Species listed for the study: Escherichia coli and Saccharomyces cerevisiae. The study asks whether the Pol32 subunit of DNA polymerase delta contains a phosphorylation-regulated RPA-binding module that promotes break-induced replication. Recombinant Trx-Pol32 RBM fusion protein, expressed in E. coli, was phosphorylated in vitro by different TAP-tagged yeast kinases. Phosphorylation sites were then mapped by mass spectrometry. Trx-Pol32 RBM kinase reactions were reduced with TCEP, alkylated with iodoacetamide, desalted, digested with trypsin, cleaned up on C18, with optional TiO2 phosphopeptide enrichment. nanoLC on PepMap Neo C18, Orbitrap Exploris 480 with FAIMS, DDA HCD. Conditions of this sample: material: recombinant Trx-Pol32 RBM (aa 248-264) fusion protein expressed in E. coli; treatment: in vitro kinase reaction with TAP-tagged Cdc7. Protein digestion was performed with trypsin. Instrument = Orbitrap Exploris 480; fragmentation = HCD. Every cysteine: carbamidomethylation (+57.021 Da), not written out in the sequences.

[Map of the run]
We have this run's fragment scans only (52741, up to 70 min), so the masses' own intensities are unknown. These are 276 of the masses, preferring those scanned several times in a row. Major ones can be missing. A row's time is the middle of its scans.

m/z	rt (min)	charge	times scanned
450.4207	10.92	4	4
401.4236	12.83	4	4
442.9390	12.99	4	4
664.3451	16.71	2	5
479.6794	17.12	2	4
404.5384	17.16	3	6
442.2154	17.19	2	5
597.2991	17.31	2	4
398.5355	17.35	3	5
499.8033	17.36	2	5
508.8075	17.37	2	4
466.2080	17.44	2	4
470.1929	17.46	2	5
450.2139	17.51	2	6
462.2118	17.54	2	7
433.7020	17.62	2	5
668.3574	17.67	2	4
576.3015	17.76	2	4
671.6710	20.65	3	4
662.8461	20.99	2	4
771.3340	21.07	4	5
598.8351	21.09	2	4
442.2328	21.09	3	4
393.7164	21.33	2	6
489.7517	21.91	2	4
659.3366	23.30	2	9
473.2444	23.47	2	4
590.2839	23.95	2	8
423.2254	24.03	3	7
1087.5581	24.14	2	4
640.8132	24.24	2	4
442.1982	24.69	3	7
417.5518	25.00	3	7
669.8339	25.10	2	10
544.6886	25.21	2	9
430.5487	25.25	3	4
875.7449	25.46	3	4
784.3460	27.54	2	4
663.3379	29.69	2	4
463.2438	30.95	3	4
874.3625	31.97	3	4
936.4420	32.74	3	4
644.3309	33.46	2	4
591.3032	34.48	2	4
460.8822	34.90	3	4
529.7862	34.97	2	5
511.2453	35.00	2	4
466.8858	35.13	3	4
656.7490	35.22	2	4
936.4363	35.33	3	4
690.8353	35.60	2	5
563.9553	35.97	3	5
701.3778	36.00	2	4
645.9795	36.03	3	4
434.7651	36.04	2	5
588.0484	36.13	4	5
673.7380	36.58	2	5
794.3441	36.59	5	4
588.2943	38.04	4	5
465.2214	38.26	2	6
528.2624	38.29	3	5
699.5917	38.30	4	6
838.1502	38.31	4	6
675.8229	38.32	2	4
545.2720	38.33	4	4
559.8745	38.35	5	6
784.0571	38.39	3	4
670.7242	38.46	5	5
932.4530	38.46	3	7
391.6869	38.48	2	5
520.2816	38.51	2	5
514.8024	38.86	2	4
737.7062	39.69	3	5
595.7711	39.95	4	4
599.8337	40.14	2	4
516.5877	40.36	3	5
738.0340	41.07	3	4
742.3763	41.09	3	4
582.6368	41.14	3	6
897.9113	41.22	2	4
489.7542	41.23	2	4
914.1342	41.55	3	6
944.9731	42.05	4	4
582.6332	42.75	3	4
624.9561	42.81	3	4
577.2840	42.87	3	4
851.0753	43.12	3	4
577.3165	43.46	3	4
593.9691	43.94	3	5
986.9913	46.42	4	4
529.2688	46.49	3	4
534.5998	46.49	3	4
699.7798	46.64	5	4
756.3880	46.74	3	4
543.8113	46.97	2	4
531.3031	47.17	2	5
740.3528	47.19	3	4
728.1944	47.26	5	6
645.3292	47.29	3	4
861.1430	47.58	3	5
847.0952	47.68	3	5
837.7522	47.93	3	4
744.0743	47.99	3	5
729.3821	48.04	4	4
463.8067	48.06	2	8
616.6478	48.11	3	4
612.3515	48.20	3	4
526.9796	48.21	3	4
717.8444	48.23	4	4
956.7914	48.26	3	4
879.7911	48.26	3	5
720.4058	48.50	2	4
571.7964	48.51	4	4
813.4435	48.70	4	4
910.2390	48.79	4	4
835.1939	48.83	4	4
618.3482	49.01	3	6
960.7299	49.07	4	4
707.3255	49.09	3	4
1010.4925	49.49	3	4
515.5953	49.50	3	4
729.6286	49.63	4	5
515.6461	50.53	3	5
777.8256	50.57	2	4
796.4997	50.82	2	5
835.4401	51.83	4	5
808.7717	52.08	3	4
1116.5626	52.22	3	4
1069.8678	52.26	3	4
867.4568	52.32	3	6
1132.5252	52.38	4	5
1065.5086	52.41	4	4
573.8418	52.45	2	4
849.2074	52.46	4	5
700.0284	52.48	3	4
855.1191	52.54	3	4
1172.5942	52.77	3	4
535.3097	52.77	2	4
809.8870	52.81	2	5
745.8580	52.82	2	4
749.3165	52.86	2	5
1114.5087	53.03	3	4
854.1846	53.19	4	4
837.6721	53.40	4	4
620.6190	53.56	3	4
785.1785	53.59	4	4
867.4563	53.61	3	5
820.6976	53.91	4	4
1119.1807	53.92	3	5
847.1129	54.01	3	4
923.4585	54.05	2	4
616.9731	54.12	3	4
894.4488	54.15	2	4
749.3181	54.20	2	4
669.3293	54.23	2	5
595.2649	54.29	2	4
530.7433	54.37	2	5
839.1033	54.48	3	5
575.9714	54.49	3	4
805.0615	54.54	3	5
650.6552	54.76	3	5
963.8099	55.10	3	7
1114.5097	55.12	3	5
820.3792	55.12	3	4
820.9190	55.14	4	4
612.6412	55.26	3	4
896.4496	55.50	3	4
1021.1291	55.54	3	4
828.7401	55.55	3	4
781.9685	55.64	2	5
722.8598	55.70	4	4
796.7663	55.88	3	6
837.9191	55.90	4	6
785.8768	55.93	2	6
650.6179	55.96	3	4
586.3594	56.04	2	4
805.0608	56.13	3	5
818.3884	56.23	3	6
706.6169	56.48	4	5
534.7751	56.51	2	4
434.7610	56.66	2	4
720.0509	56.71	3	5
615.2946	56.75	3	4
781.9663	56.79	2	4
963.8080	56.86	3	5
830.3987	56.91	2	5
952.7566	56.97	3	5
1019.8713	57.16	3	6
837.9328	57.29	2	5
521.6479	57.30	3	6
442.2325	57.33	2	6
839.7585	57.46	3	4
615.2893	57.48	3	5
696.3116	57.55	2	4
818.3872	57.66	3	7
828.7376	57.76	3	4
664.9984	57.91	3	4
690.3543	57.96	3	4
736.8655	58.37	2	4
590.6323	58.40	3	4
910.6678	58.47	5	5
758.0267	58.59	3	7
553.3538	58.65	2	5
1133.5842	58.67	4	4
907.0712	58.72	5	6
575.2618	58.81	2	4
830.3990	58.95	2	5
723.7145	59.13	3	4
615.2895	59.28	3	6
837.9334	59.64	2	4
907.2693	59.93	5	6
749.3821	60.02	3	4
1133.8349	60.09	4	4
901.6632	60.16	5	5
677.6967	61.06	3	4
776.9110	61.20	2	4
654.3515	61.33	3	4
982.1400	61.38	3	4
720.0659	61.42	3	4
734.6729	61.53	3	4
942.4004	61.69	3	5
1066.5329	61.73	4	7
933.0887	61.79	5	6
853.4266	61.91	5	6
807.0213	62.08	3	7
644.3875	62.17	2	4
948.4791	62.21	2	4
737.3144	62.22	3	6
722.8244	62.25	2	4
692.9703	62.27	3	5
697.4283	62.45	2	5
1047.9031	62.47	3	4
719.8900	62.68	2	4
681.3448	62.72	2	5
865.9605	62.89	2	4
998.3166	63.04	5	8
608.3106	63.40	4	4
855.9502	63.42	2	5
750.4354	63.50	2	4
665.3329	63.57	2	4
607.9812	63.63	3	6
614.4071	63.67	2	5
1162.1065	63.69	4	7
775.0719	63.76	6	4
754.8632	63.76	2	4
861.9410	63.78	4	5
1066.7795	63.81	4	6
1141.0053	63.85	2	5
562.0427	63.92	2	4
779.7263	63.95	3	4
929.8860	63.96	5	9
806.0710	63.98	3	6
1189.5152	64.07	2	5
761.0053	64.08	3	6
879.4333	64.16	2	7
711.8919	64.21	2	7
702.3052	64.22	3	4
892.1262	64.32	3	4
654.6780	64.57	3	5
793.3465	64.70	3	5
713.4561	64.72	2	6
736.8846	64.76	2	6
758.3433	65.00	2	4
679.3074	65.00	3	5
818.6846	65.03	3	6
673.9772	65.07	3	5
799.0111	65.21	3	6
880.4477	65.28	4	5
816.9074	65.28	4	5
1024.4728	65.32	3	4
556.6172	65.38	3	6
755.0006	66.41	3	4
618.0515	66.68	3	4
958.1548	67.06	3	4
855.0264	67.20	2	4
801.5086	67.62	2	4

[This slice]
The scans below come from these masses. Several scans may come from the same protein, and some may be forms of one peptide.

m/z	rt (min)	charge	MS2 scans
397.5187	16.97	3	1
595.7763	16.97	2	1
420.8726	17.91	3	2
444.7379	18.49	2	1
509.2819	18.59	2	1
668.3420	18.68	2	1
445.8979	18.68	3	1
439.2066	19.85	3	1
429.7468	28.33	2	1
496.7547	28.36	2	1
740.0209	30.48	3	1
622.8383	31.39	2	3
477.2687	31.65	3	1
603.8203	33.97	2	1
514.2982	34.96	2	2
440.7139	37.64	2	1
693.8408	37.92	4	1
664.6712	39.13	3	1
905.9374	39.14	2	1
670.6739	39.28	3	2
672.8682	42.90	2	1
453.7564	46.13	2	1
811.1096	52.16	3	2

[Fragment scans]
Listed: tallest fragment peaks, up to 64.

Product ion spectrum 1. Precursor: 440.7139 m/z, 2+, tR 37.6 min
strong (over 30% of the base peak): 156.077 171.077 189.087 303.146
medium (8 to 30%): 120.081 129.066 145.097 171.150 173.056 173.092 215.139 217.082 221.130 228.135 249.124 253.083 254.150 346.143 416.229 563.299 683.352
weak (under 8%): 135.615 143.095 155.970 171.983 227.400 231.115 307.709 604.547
Interpretation: TDTFLFH
Posterior probability: 99%
Fragment matches: 156.08: y1, 303.15: y2, 416.23: y3, 563.30: y4, 217.08: b2, 189.09: a2, 221.13: internal TF-CO, 249.12: internal TF, 120.08: imm(F)

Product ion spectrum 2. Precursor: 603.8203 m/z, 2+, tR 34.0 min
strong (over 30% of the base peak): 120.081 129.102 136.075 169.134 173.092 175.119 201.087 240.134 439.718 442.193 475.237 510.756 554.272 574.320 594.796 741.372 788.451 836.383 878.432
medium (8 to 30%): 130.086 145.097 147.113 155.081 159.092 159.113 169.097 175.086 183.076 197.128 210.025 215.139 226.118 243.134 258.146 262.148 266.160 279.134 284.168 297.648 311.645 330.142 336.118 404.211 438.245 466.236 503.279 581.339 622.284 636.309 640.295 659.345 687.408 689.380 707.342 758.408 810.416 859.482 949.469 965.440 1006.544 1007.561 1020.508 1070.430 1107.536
Interpretation: EAFATIAVAADK
Posterior probability: 99%
Fragment matches: 147.11: y1, 404.21: y4, 503.28: y5, 574.32: y6, 687.41: y7, 788.45: y8, 859.48: y9, 1006.54: y10, 201.09: b2, 129.10: y1-H2O, 130.09: y1-NH3, 183.08: b2-H2O, 330.14: b3-H2O, 173.09: a2, 120.08: imm(F)

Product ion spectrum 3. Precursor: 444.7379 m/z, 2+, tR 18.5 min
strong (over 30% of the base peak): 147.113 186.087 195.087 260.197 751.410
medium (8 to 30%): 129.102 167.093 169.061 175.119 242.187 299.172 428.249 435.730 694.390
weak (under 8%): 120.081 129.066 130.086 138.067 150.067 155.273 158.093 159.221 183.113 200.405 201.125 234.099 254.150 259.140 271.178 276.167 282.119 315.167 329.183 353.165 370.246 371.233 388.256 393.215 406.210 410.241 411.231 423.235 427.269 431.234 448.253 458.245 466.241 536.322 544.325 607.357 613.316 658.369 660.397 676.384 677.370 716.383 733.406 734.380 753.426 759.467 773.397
Interpretation: HGSALFTR
Posterior probability: 99%
Fragment matches: 175.12: y1, 276.17: y2, 423.24: y3, 536.32: y4, 607.36: y5, 694.39: y6, 751.41: y7, 195.09: b2, 282.12: b3, 466.24: b5, 613.32: b6, 158.09: y1-NH3, 259.14: y2-NH3, 406.21: y3-NH3, 676.38: y6-H2O, 677.37: y6-NH3, 733.41: y7-H2O, 734.38: y7-NH3, 167.09: a2, 435.73: p-H2O 2+, 329.18: internal GSAL, 120.08: imm(F)

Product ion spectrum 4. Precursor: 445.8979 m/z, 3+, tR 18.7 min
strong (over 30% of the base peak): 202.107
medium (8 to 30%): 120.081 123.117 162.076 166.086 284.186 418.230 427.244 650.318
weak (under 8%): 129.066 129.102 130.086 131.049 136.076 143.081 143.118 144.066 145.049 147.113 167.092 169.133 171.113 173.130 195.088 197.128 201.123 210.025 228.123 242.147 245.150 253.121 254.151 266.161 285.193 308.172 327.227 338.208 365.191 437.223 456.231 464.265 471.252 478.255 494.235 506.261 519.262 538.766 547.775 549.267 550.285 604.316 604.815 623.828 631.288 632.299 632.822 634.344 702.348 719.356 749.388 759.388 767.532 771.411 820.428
Interpretation: AGLGHEHKPVGSF
Posterior probability: 99%
Fragment matches: 166.09: y1, 253.12: y2, 506.26: y5, 634.34: y6, 771.41: y7, 519.26: y9 2+, 547.78: y10 2+, 604.32: y11 2+, 632.82: y12 2+, 129.07: b2, 242.15: b3, 538.77: y10-H2O 2+, 623.83: y12-H2O 2+, 120.08: imm(F), 604.82: y11 2+ iso1

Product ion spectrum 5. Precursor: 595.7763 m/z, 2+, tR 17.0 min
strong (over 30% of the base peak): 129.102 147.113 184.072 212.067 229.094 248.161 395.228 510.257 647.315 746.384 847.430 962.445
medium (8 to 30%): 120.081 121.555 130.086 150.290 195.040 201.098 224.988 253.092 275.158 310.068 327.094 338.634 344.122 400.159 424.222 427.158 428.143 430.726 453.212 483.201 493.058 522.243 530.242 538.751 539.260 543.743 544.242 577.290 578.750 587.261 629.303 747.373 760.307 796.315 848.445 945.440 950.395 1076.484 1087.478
Interpretation: NNDTVHDFTK
Posterior probability: 99%
Fragment matches: 147.11: y1, 248.16: y2, 395.23: y3, 510.26: y4, 647.32: y5, 746.38: y6, 847.43: y7, 424.22: y7 2+, 962.45: y8, 1076.48: y9, 538.75: y9 2+, 229.09: b2, 344.12: b3, 544.24: b5, 796.32: b7, 129.10: y1-H2O, 130.09: y1-NH3, 629.30: y5-H2O, 945.44: y8-NH3, 530.24: y9-NH3 2+, 212.07: b2-NH3, 327.09: b3-NH3, 427.16: b4-H2O, 428.14: b4-NH3, 201.10: a2, 587.26: p-NH3 2+, 253.09: internal HD, 400.16: internal HDF, 453.21: internal DTVH, 120.08: imm(F)

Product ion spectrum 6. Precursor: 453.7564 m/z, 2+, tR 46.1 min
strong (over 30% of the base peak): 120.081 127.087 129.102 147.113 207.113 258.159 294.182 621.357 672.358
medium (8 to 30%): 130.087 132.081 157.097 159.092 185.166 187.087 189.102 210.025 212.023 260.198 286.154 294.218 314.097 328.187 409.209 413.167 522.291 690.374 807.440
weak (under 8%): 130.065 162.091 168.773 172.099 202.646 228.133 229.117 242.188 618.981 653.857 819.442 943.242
Interpretation: VWVLDFK
Posterior probability: 99%
Fragment matches: 147.11: y1, 294.18: y2, 409.21: y3, 522.29: y4, 621.36: y5, 807.44: y6, 286.15: b2, 129.10: y1-H2O, 130.09: y1-NH3, 258.16: a2, 328.19: internal VLD, 120.08: imm(F), 159.09: imm(W)

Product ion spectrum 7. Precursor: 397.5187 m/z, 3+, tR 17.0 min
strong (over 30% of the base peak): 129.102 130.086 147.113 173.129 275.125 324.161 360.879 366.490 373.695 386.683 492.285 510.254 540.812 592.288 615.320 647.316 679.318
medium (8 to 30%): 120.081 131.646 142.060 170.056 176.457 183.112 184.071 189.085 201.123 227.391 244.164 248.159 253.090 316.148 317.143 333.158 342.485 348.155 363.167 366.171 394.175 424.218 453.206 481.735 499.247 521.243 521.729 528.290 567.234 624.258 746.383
Same neutral mass as scan 5, at another charge and at about the same time. Recurring here: that scan's y1, y2, y4, y5, y6 and y7 2+.
Interpretation: NNDTVHDFTK
Posterior probability: 99%
Fragment matches: 147.11: y1, 248.16: y2, 510.25: y4, 647.32: y5, 324.16: y5 2+, 746.38: y6, 373.70: y6 2+, 424.22: y7 2+, 481.74: y8 2+, 129.10: y1-H2O, 130.09: y1-NH3, 316.15: internal DTV, 453.21: internal DTVH, 120.08: imm(F)

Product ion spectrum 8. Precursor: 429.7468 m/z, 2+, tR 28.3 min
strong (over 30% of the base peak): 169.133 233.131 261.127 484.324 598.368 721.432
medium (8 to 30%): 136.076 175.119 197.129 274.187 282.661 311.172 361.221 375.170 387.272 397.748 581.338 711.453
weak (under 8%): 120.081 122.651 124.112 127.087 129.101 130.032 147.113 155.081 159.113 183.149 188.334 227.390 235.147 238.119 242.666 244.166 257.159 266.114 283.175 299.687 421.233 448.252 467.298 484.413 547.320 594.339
Interpretation: M[Oxidation]LNPIVR
Posterior probability: 99%
Fragment matches: 175.12: y1, 274.19: y2, 387.27: y3, 484.32: y4, 242.67: y4 2+, 598.37: y5, 299.69: y5 2+, 711.45: y6, 261.13: b2, 375.17: b3, 257.16: y2-NH3, 467.30: y4-NH3, 581.34: y5-NH3, 197.13: b2-CH4SO, 311.17: b3-CH4SO, 233.13: a2, 397.75: p-CH4SO 2+, 421.23: p-NH3 2+

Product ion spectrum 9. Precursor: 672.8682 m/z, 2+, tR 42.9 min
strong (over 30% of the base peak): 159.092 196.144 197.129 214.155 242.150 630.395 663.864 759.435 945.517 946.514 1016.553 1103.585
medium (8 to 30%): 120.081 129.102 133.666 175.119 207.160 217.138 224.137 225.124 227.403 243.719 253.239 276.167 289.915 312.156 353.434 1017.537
Interpretation: QLSAWEAGILTR
Posterior probability: 99%
Fragment matches: 175.12: y1, 276.17: y2, 630.40: y6, 759.44: y7, 945.52: y8, 1016.55: y9, 1103.59: y10, 242.15: b2, 224.14: b2-H2O, 225.12: b2-NH3, 312.16: b3-NH3, 214.16: a2, 663.86: p-H2O 2+, 159.09: imm(W), 946.51: y8 iso1

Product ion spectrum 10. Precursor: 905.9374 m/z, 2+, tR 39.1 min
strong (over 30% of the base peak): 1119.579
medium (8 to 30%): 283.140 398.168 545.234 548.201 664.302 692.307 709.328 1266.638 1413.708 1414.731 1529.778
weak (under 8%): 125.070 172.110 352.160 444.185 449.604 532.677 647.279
Interpretation: PGQDFFPLTVNYQER
Posterior probability: 90%
Fragment matches: 709.33: y5, 1119.58: y9, 1266.64: y10, 1413.71: y11, 283.14: b3, 398.17: b4, 545.23: b5, 692.31: b6

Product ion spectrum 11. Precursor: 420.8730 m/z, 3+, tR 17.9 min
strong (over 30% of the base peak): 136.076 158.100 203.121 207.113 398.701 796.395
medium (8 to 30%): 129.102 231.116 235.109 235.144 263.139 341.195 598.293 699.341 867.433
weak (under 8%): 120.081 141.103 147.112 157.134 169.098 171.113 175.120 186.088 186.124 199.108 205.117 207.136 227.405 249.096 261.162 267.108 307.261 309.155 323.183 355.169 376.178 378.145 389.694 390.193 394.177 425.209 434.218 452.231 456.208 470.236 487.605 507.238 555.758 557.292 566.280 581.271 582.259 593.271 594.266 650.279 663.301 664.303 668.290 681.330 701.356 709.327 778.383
Interpretation: MVYAPTQEHGK
Posterior probability: 99%
Fragment matches: 147.11: y1, 341.20: y3, 470.24: y4, 598.29: y5, 699.34: y6, 796.40: y7, 398.70: y7 2+, 867.43: y8, 434.22: y8 2+, 231.12: b2, 394.18: b3, 129.10: y1-H2O, 186.12: y2-H2O, 323.18: y3-H2O, 581.27: y5-NH3, 681.33: y6-H2O, 778.38: y7-H2O, 389.69: y7-H2O 2+, 425.21: y8-H2O 2+, 507.24: y9-NH3 2+, 203.12: a2, 141.10: internal AP-CO, 169.10: internal AP, 171.11: internal PT-CO, 199.11: internal PT, 207.11: internal YA-CO, 235.11: internal YA, 235.14: internal VY-CO, 249.10: internal EH-H2O, 263.14: internal VY, 267.11: internal EH, 456.21: internal PTQE, 593.27: internal PTQEH, 136.08: imm(Y)

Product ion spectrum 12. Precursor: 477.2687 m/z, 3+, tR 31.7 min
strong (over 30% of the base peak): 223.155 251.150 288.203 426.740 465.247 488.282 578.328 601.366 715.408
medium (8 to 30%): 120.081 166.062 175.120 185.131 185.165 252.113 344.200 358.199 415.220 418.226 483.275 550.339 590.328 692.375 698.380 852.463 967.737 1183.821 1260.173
Interpretation: HIVDIHNLAELR
Posterior probability: 99%
Fragment matches: 175.12: y1, 288.20: y2, 488.28: y4, 601.37: y5, 715.41: y6, 852.46: y7, 426.74: y7 2+, 483.28: y8 2+, 590.33: y10 2+, 251.15: b2, 465.25: b4, 578.33: b5, 358.20: b6 2+, 415.22: b7 2+, 698.38: y6-NH3, 418.23: y7-NH3 2+, 223.16: a2

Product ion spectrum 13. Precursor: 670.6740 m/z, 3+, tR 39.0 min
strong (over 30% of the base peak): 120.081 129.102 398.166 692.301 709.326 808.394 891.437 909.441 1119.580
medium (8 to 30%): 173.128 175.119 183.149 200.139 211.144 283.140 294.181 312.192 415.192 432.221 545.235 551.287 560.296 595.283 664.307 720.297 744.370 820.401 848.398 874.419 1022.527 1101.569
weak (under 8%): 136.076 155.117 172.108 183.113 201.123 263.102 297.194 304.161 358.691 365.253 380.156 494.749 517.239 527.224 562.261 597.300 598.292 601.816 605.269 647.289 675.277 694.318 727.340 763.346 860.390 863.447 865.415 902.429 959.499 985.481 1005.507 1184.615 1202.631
Compared with scan 10, this peptide measures about 199.14 Da heavier. Shared peaks include scan 10's y5 and y9. Moved by the same mass: scan 10's b4 to 597.30 (b6 here), b5 to 744.37 (b7 here), b6 to 891.44 (b8 here).
Interpretation: AKPGQDFFPLTVNYQER
Posterior probability: 98%
Fragment matches: 175.12: y1, 304.16: y2, 432.22: y3, 595.28: y4, 709.33: y5, 808.39: y6, 909.44: y7, 1022.53: y8, 1119.58: y9, 560.30: y9 2+, 200.14: b2, 297.19: b3, 597.30: b6, 744.37: b7, 891.44: b8, 494.75: b9 2+, 1101.57: b10, 551.29: b10 2+, 1202.63: b11, 601.82: b11 2+, 415.19: y3-NH3, 692.30: y5-NH3, 1005.51: y8-NH3, 820.40: y13-NH3 2+, 183.11: b2-NH3, 727.34: b7-NH3, 874.42: b8-NH3, 1184.62: b11-H2O, 863.45: a8, 173.13: internal TV-CO, 183.15: internal PL-CO, 201.12: internal TV, 211.14: internal PL, 263.10: internal DF, 283.14: internal PGQ, 294.18: internal PLT-H2O, 312.19: internal PLT, 398.17: internal PGQD, 545.24: internal PGQDF, 120.08: imm(F), 136.08: imm(Y)

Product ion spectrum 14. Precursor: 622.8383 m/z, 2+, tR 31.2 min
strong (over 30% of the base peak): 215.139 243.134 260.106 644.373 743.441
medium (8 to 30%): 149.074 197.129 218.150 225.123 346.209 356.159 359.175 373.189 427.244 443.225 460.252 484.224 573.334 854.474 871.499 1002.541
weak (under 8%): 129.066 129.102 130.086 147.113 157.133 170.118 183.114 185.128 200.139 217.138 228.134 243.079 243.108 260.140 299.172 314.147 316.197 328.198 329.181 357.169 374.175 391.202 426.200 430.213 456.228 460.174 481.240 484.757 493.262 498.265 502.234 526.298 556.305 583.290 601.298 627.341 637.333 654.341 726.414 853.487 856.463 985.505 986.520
Interpretation: EIMQVALNQAK
Posterior probability: 99%
Fragment matches: 147.11: y1, 218.15: y2, 346.21: y3, 460.25: y4, 573.33: y5, 644.37: y6, 743.44: y7, 871.50: y8, 1002.54: y9, 243.13: b2, 374.18: b3, 502.23: b4, 601.30: b5, 129.10: y1-H2O, 130.09: y1-NH3, 200.14: y2-H2O, 328.20: y3-H2O, 329.18: y3-NH3, 443.23: y4-NH3, 556.31: y5-NH3, 627.34: y6-NH3, 726.41: y7-NH3, 854.47: y8-NH3, 493.26: y9-NH3 2+, 225.12: b2-H2O, 484.22: b4-H2O, 583.29: b5-H2O, 215.14: a2, 157.13: internal AL-CO, 185.13: internal AL, 228.13: internal QV, 243.11: internal NQ, 260.11: internal MQ, 299.17: internal QVA, 314.15: internal NQA, 359.18: internal MQV, 373.19: internal IMQ, 430.21: internal MQVA

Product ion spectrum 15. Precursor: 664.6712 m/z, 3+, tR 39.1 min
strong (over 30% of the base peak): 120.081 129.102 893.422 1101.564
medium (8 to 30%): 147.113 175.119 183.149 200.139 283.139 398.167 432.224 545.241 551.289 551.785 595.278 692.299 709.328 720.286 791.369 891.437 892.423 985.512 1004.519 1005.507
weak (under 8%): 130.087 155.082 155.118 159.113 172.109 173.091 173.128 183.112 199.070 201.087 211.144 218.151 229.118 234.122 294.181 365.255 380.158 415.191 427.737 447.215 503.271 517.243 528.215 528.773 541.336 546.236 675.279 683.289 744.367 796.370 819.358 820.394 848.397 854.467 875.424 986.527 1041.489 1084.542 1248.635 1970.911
Compared with scan 13, this peptide measures about 18.01 Da lighter. Recurring here: scan 13's b7, b8, b10, b10 2+, y1, y3, y4 and y5. Moved by the same mass: scan 13's y8 to 1004.52.
Interpretation: AKPGQDFFPLT[Dehydrated]VNYQER
Posterior probability: 85%
Fragment matches: 175.12: y1, 432.22: y3, 595.28: y4, 709.33: y5, 1004.52: y8, 1248.64: y10, 848.40: y14 2+, 200.14: b2, 744.37: b7, 891.44: b8, 1101.56: b10, 551.29: b10 2+, 415.19: y3-NH3, 692.30: y5-NH3, 791.37: y6-NH3, 183.11: b2-NH3, 1084.54: b10-NH3, 283.14: internal PGQ, 294.18: internal PLT[Dehydrated], 398.17: internal PGQD, 120.08: imm(F), 551.79: b10 2+ iso1

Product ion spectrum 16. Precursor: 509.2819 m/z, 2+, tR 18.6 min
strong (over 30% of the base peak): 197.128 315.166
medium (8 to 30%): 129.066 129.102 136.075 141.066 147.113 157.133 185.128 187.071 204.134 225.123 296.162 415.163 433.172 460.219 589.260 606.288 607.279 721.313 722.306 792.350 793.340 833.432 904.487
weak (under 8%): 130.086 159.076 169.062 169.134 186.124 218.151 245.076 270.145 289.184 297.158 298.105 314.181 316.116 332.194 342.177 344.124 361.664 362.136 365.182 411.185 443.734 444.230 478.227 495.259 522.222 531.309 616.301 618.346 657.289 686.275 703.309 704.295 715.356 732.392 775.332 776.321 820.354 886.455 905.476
Interpretation: IATNSELAAK
Posterior probability: 99%
Fragment matches: 147.11: y1, 218.15: y2, 289.18: y3, 531.31: y5, 618.35: y6, 732.39: y7, 833.43: y8, 904.49: y9, 185.13: b2, 616.30: b6, 129.10: y1-H2O, 130.09: y1-NH3, 715.36: y7-NH3, 886.46: y9-H2O, 443.73: y9-H2O 2+, 444.23: y9-NH3 2+, 157.13: a2

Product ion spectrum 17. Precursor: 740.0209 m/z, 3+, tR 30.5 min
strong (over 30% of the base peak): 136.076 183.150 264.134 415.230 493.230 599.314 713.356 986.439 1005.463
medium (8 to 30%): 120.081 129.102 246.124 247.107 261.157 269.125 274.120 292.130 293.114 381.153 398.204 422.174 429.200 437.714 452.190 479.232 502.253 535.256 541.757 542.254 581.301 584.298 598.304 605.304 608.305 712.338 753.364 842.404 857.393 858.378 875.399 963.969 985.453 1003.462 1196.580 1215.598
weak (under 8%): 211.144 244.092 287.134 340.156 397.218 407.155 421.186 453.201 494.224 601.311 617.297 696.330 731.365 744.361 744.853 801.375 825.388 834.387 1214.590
Interpretation: QYFIAHDQPIYENPSPGNK
Posterior probability: 99%
Fragment matches: 261.16: y2, 415.23: y4, 599.31: y6, 713.36: y7, 842.40: y8, 1005.46: y9, 1215.60: y11, 608.31: y11 2+, 963.97: y17 2+, 292.13: b2, 875.40: b7, 1003.46: b8, 753.36: b12 2+, 129.10: y1-H2O, 397.22: y4-H2O, 398.20: y4-NH3, 581.30: y6-H2O, 696.33: y7-NH3, 494.22: y9-H2O 2+, 274.12: b2-H2O, 421.19: b3-H2O, 422.17: b3-NH3, 535.26: b4-NH3, 605.30: b5-H2O, 857.39: b7-H2O, 858.38: b7-NH3, 429.20: b7-H2O 2+, 985.45: b8-H2O, 986.44: b8-NH3, 493.23: b8-H2O 2+, 541.76: b9-H2O 2+, 542.25: b9-NH3 2+, 1196.58: b10-NH3, 598.30: b10-H2O 2+, 801.38: b13-H2O 2+, 264.13: a2, 183.15: internal PI-CO, 211.14: internal PI, 244.09: internal DQ, 269.13: internal PGN, 293.11: internal YE, 381.15: internal HDQ, 407.16: internal YEN, 452.19: internal AHDQ, 617.30: internal PIYEN, 120.08: imm(F), 136.08: imm(Y)

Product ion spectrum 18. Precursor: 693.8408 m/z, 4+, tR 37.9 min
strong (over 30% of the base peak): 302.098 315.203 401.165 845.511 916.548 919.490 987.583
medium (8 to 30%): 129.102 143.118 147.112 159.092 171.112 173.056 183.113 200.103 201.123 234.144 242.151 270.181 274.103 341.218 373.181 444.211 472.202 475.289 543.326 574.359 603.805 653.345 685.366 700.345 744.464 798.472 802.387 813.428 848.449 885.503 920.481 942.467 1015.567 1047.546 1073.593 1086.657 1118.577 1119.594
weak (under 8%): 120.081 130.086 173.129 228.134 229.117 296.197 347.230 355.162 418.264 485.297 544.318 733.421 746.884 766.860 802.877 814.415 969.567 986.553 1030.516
Interpretation: MRPSLDIEQVATGEHWYGQQAVEK
Posterior probability: 90%
Fragment matches: 147.11: y1, 766.86: y13 2+, 700.35: b6, 813.43: b7, 942.47: b8, 129.10: y1-H2O, 130.09: y1-NH3, 159.09: imm(W)

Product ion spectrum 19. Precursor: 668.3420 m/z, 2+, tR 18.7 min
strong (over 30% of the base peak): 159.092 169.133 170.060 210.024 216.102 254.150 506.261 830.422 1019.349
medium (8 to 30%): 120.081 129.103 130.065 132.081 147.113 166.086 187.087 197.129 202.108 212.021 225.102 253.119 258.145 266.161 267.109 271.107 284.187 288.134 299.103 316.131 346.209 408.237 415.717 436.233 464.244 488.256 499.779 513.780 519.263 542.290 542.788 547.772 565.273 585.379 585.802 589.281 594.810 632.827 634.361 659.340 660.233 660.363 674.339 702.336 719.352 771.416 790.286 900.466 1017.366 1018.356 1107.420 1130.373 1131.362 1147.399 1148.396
The same neutral mass as scan 4, in a different charge state and at about the same time. Recurring here: scan 4's y1, y2, y5, y7, y9 2+, y10 2+ and y12 2+.
Interpretation: AGLGHEHKPVGSF
Posterior probability: 99%
Fragment matches: 166.09: y1, 253.12: y2, 506.26: y5, 634.36: y6, 771.42: y7, 900.47: y8, 519.26: y9 2+, 547.77: y10 2+, 632.83: y12 2+, 436.23: b5, 565.27: b6, 702.34: b7, 830.42: b8, 415.72: b8 2+, 464.24: b9 2+, 513.78: b10 2+, 542.29: b11 2+, 585.80: b12 2+, 488.26: y5-H2O, 408.24: a5, 674.34: a7, 659.34: p-H2O 2+, 254.15: internal PVG, 120.08: imm(F), 542.79: b11 2+ iso1

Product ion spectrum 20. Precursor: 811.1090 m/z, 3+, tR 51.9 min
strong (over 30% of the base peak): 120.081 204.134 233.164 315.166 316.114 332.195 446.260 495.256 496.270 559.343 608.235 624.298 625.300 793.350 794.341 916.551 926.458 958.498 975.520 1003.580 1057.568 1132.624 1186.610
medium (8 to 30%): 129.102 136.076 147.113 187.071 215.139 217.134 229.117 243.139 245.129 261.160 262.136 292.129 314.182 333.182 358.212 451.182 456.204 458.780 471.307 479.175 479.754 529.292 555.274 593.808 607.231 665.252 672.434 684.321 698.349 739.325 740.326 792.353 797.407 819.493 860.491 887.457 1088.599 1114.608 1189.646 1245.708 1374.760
Interpretation: FINKPETGAVELESPFILLADK
Posterior probability: 99%
Fragment matches: 147.11: y1, 262.14: y2, 333.18: y3, 446.26: y4, 559.34: y5, 672.43: y6, 819.49: y7, 916.55: y8, 458.78: y8 2+, 1003.58: y9, 1132.62: y10, 1245.71: y11, 1374.76: y12, 261.16: b2, 887.46: b8, 958.50: b9, 479.75: b9 2+, 1057.57: b10, 529.29: b10 2+, 1186.61: b11, 593.81: b11 2+, 129.10: y1-H2O, 315.17: y3-H2O, 1114.61: y10-H2O, 233.16: a2, 187.07: internal AD, 217.13: internal PF-CO, 229.12: internal VE, 245.13: internal PF, 358.21: internal PFI, 555.27: internal PETGAV, 120.08: imm(F)

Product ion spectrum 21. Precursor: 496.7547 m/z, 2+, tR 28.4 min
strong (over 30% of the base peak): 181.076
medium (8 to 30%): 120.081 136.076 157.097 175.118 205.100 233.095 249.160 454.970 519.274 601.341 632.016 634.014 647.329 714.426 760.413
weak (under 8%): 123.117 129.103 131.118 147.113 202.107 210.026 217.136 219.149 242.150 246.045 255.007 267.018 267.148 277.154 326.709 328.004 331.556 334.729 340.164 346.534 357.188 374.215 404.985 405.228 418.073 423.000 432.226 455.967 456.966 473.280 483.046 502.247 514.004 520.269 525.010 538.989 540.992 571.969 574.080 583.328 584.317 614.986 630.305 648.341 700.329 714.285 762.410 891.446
Interpretation: TMLQNMVR
Posterior probability: 99%
Fragment matches: 175.12: y1, 405.23: y3, 519.27: y4, 647.33: y5, 760.41: y6, 891.45: y7, 233.10: b2, 502.25: y4-NH3, 630.31: y5-NH3, 205.10: a2

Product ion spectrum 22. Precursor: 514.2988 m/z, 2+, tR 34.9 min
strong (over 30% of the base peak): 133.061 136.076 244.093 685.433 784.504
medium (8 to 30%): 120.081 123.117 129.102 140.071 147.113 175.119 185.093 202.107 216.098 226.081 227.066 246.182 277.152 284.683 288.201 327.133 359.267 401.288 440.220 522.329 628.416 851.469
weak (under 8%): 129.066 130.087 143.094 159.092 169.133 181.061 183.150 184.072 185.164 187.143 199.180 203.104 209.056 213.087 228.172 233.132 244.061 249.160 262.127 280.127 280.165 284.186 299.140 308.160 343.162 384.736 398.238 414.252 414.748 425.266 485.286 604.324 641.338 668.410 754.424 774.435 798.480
Interpretation: DQVGNILIR
Posterior probability: 99%
Fragment matches: 175.12: y1, 288.20: y2, 401.29: y3, 628.42: y5, 685.43: y6, 784.50: y7, 244.09: b2, 343.16: b3, 668.41: y6-NH3, 226.08: b2-H2O, 227.07: b2-NH3, 216.10: a2, 398.24: internal GNIL

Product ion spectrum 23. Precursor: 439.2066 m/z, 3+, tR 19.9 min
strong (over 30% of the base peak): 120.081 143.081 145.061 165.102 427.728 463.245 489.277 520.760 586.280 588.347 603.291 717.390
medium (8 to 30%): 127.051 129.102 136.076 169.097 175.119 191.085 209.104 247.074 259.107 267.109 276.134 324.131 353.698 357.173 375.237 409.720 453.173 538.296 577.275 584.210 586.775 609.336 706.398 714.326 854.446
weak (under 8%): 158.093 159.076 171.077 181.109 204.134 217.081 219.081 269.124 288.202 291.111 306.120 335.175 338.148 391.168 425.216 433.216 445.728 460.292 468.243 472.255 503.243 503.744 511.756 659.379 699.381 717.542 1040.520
Interpretation: GSMDAHEVNSLR
Posterior probability: 99%
Fragment matches: 175.12: y1, 288.20: y2, 375.24: y3, 489.28: y4, 588.35: y5, 717.39: y6, 854.45: y7, 427.73: y7 2+, 463.25: y8 2+, 1040.52: y9, 520.76: y9 2+, 586.28: y10 2+, 145.06: b2, 158.09: y1-NH3, 472.26: y4-NH3, 699.38: y6-H2O, 511.76: y9-H2O 2+, 577.28: y10-H2O 2+, 127.05: b2-H2O, 291.11: b6-H2O 2+, 181.11: internal AH-CO, 191.09: internal SM-CO, 209.10: internal AH, 219.08: internal SM, 247.07: internal MD, 267.11: internal HE, 324.13: internal DAH, 338.15: internal AHE, 453.17: internal DAHE

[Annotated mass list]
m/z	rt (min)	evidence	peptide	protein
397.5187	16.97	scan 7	NNDTVHDFTK	pepD
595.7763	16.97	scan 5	NNDTVHDFTK	pepD
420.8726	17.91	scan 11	MVYAPTQEHGK	ppsA
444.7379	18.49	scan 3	HGSALFTR	pnp
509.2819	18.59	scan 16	IATNSELAAK	uxaA
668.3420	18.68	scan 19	AGLGHEHKPVGSF	clpA
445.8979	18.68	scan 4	AGLGHEHKPVGSF	clpA
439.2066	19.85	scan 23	GSMDAHEVNSLR	sohB
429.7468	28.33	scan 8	M[Oxidation]LNPIVR	pnp
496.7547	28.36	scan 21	TMLQNMVR	uxaA
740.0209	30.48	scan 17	QYFIAHDQPIYENPSPGNK	uxaA
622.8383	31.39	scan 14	EIMQVALNQAK	pnp
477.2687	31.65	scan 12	HIVDIHNLAELR	xdhB
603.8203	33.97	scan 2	EAFATIAVAADK	pepD
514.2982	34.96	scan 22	DQVGNILIR	pepD
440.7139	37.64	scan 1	TDTFLFH	pnp
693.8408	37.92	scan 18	MRPSLDIEQVATGEHWYGQQAVEK	sohB
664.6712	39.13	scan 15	AKPGQDFFPLT[Dehydrated]VNYQER	pnp
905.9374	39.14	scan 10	PGQDFFPLTVNYQER	pnp
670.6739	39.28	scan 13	AKPGQDFFPLTVNYQER	pnp
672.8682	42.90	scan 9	QLSAWEAGILTR	yghW
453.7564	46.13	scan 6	VWVLDFK	sohB
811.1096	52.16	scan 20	FINKPETGAVELESPFILLADK	groEL

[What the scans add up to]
- Scans 1, 3, 8, 10, 13, 14 and 15: 6 peptides of Polyribonucleotide nucleotidyltransferase (pnp, Q8X9M3). These scans cover residues 1-7, 50-66, 338-345, 373-379 and 517-527 of its 711 residues.
- Scans 2, 5, 7 and 22: 3 peptides of Cytosol non-specific dipeptidase (pepD, P15288). These scans cover residues 50-58, 84-93 and 261-272 of its 485 residues.
- Scans 6, 18 and 23: 3 peptides of Probable protease SohB (sohB, P0AG14). These scans cover residues 103-121 and 265-288 of its 349 residues.
- Scans 16, 17 and 21: 3 peptides of Altronate dehydratase (uxaA, P42604). These scans cover residues 178-185, 330-348 and 429-438 of its 495 residues.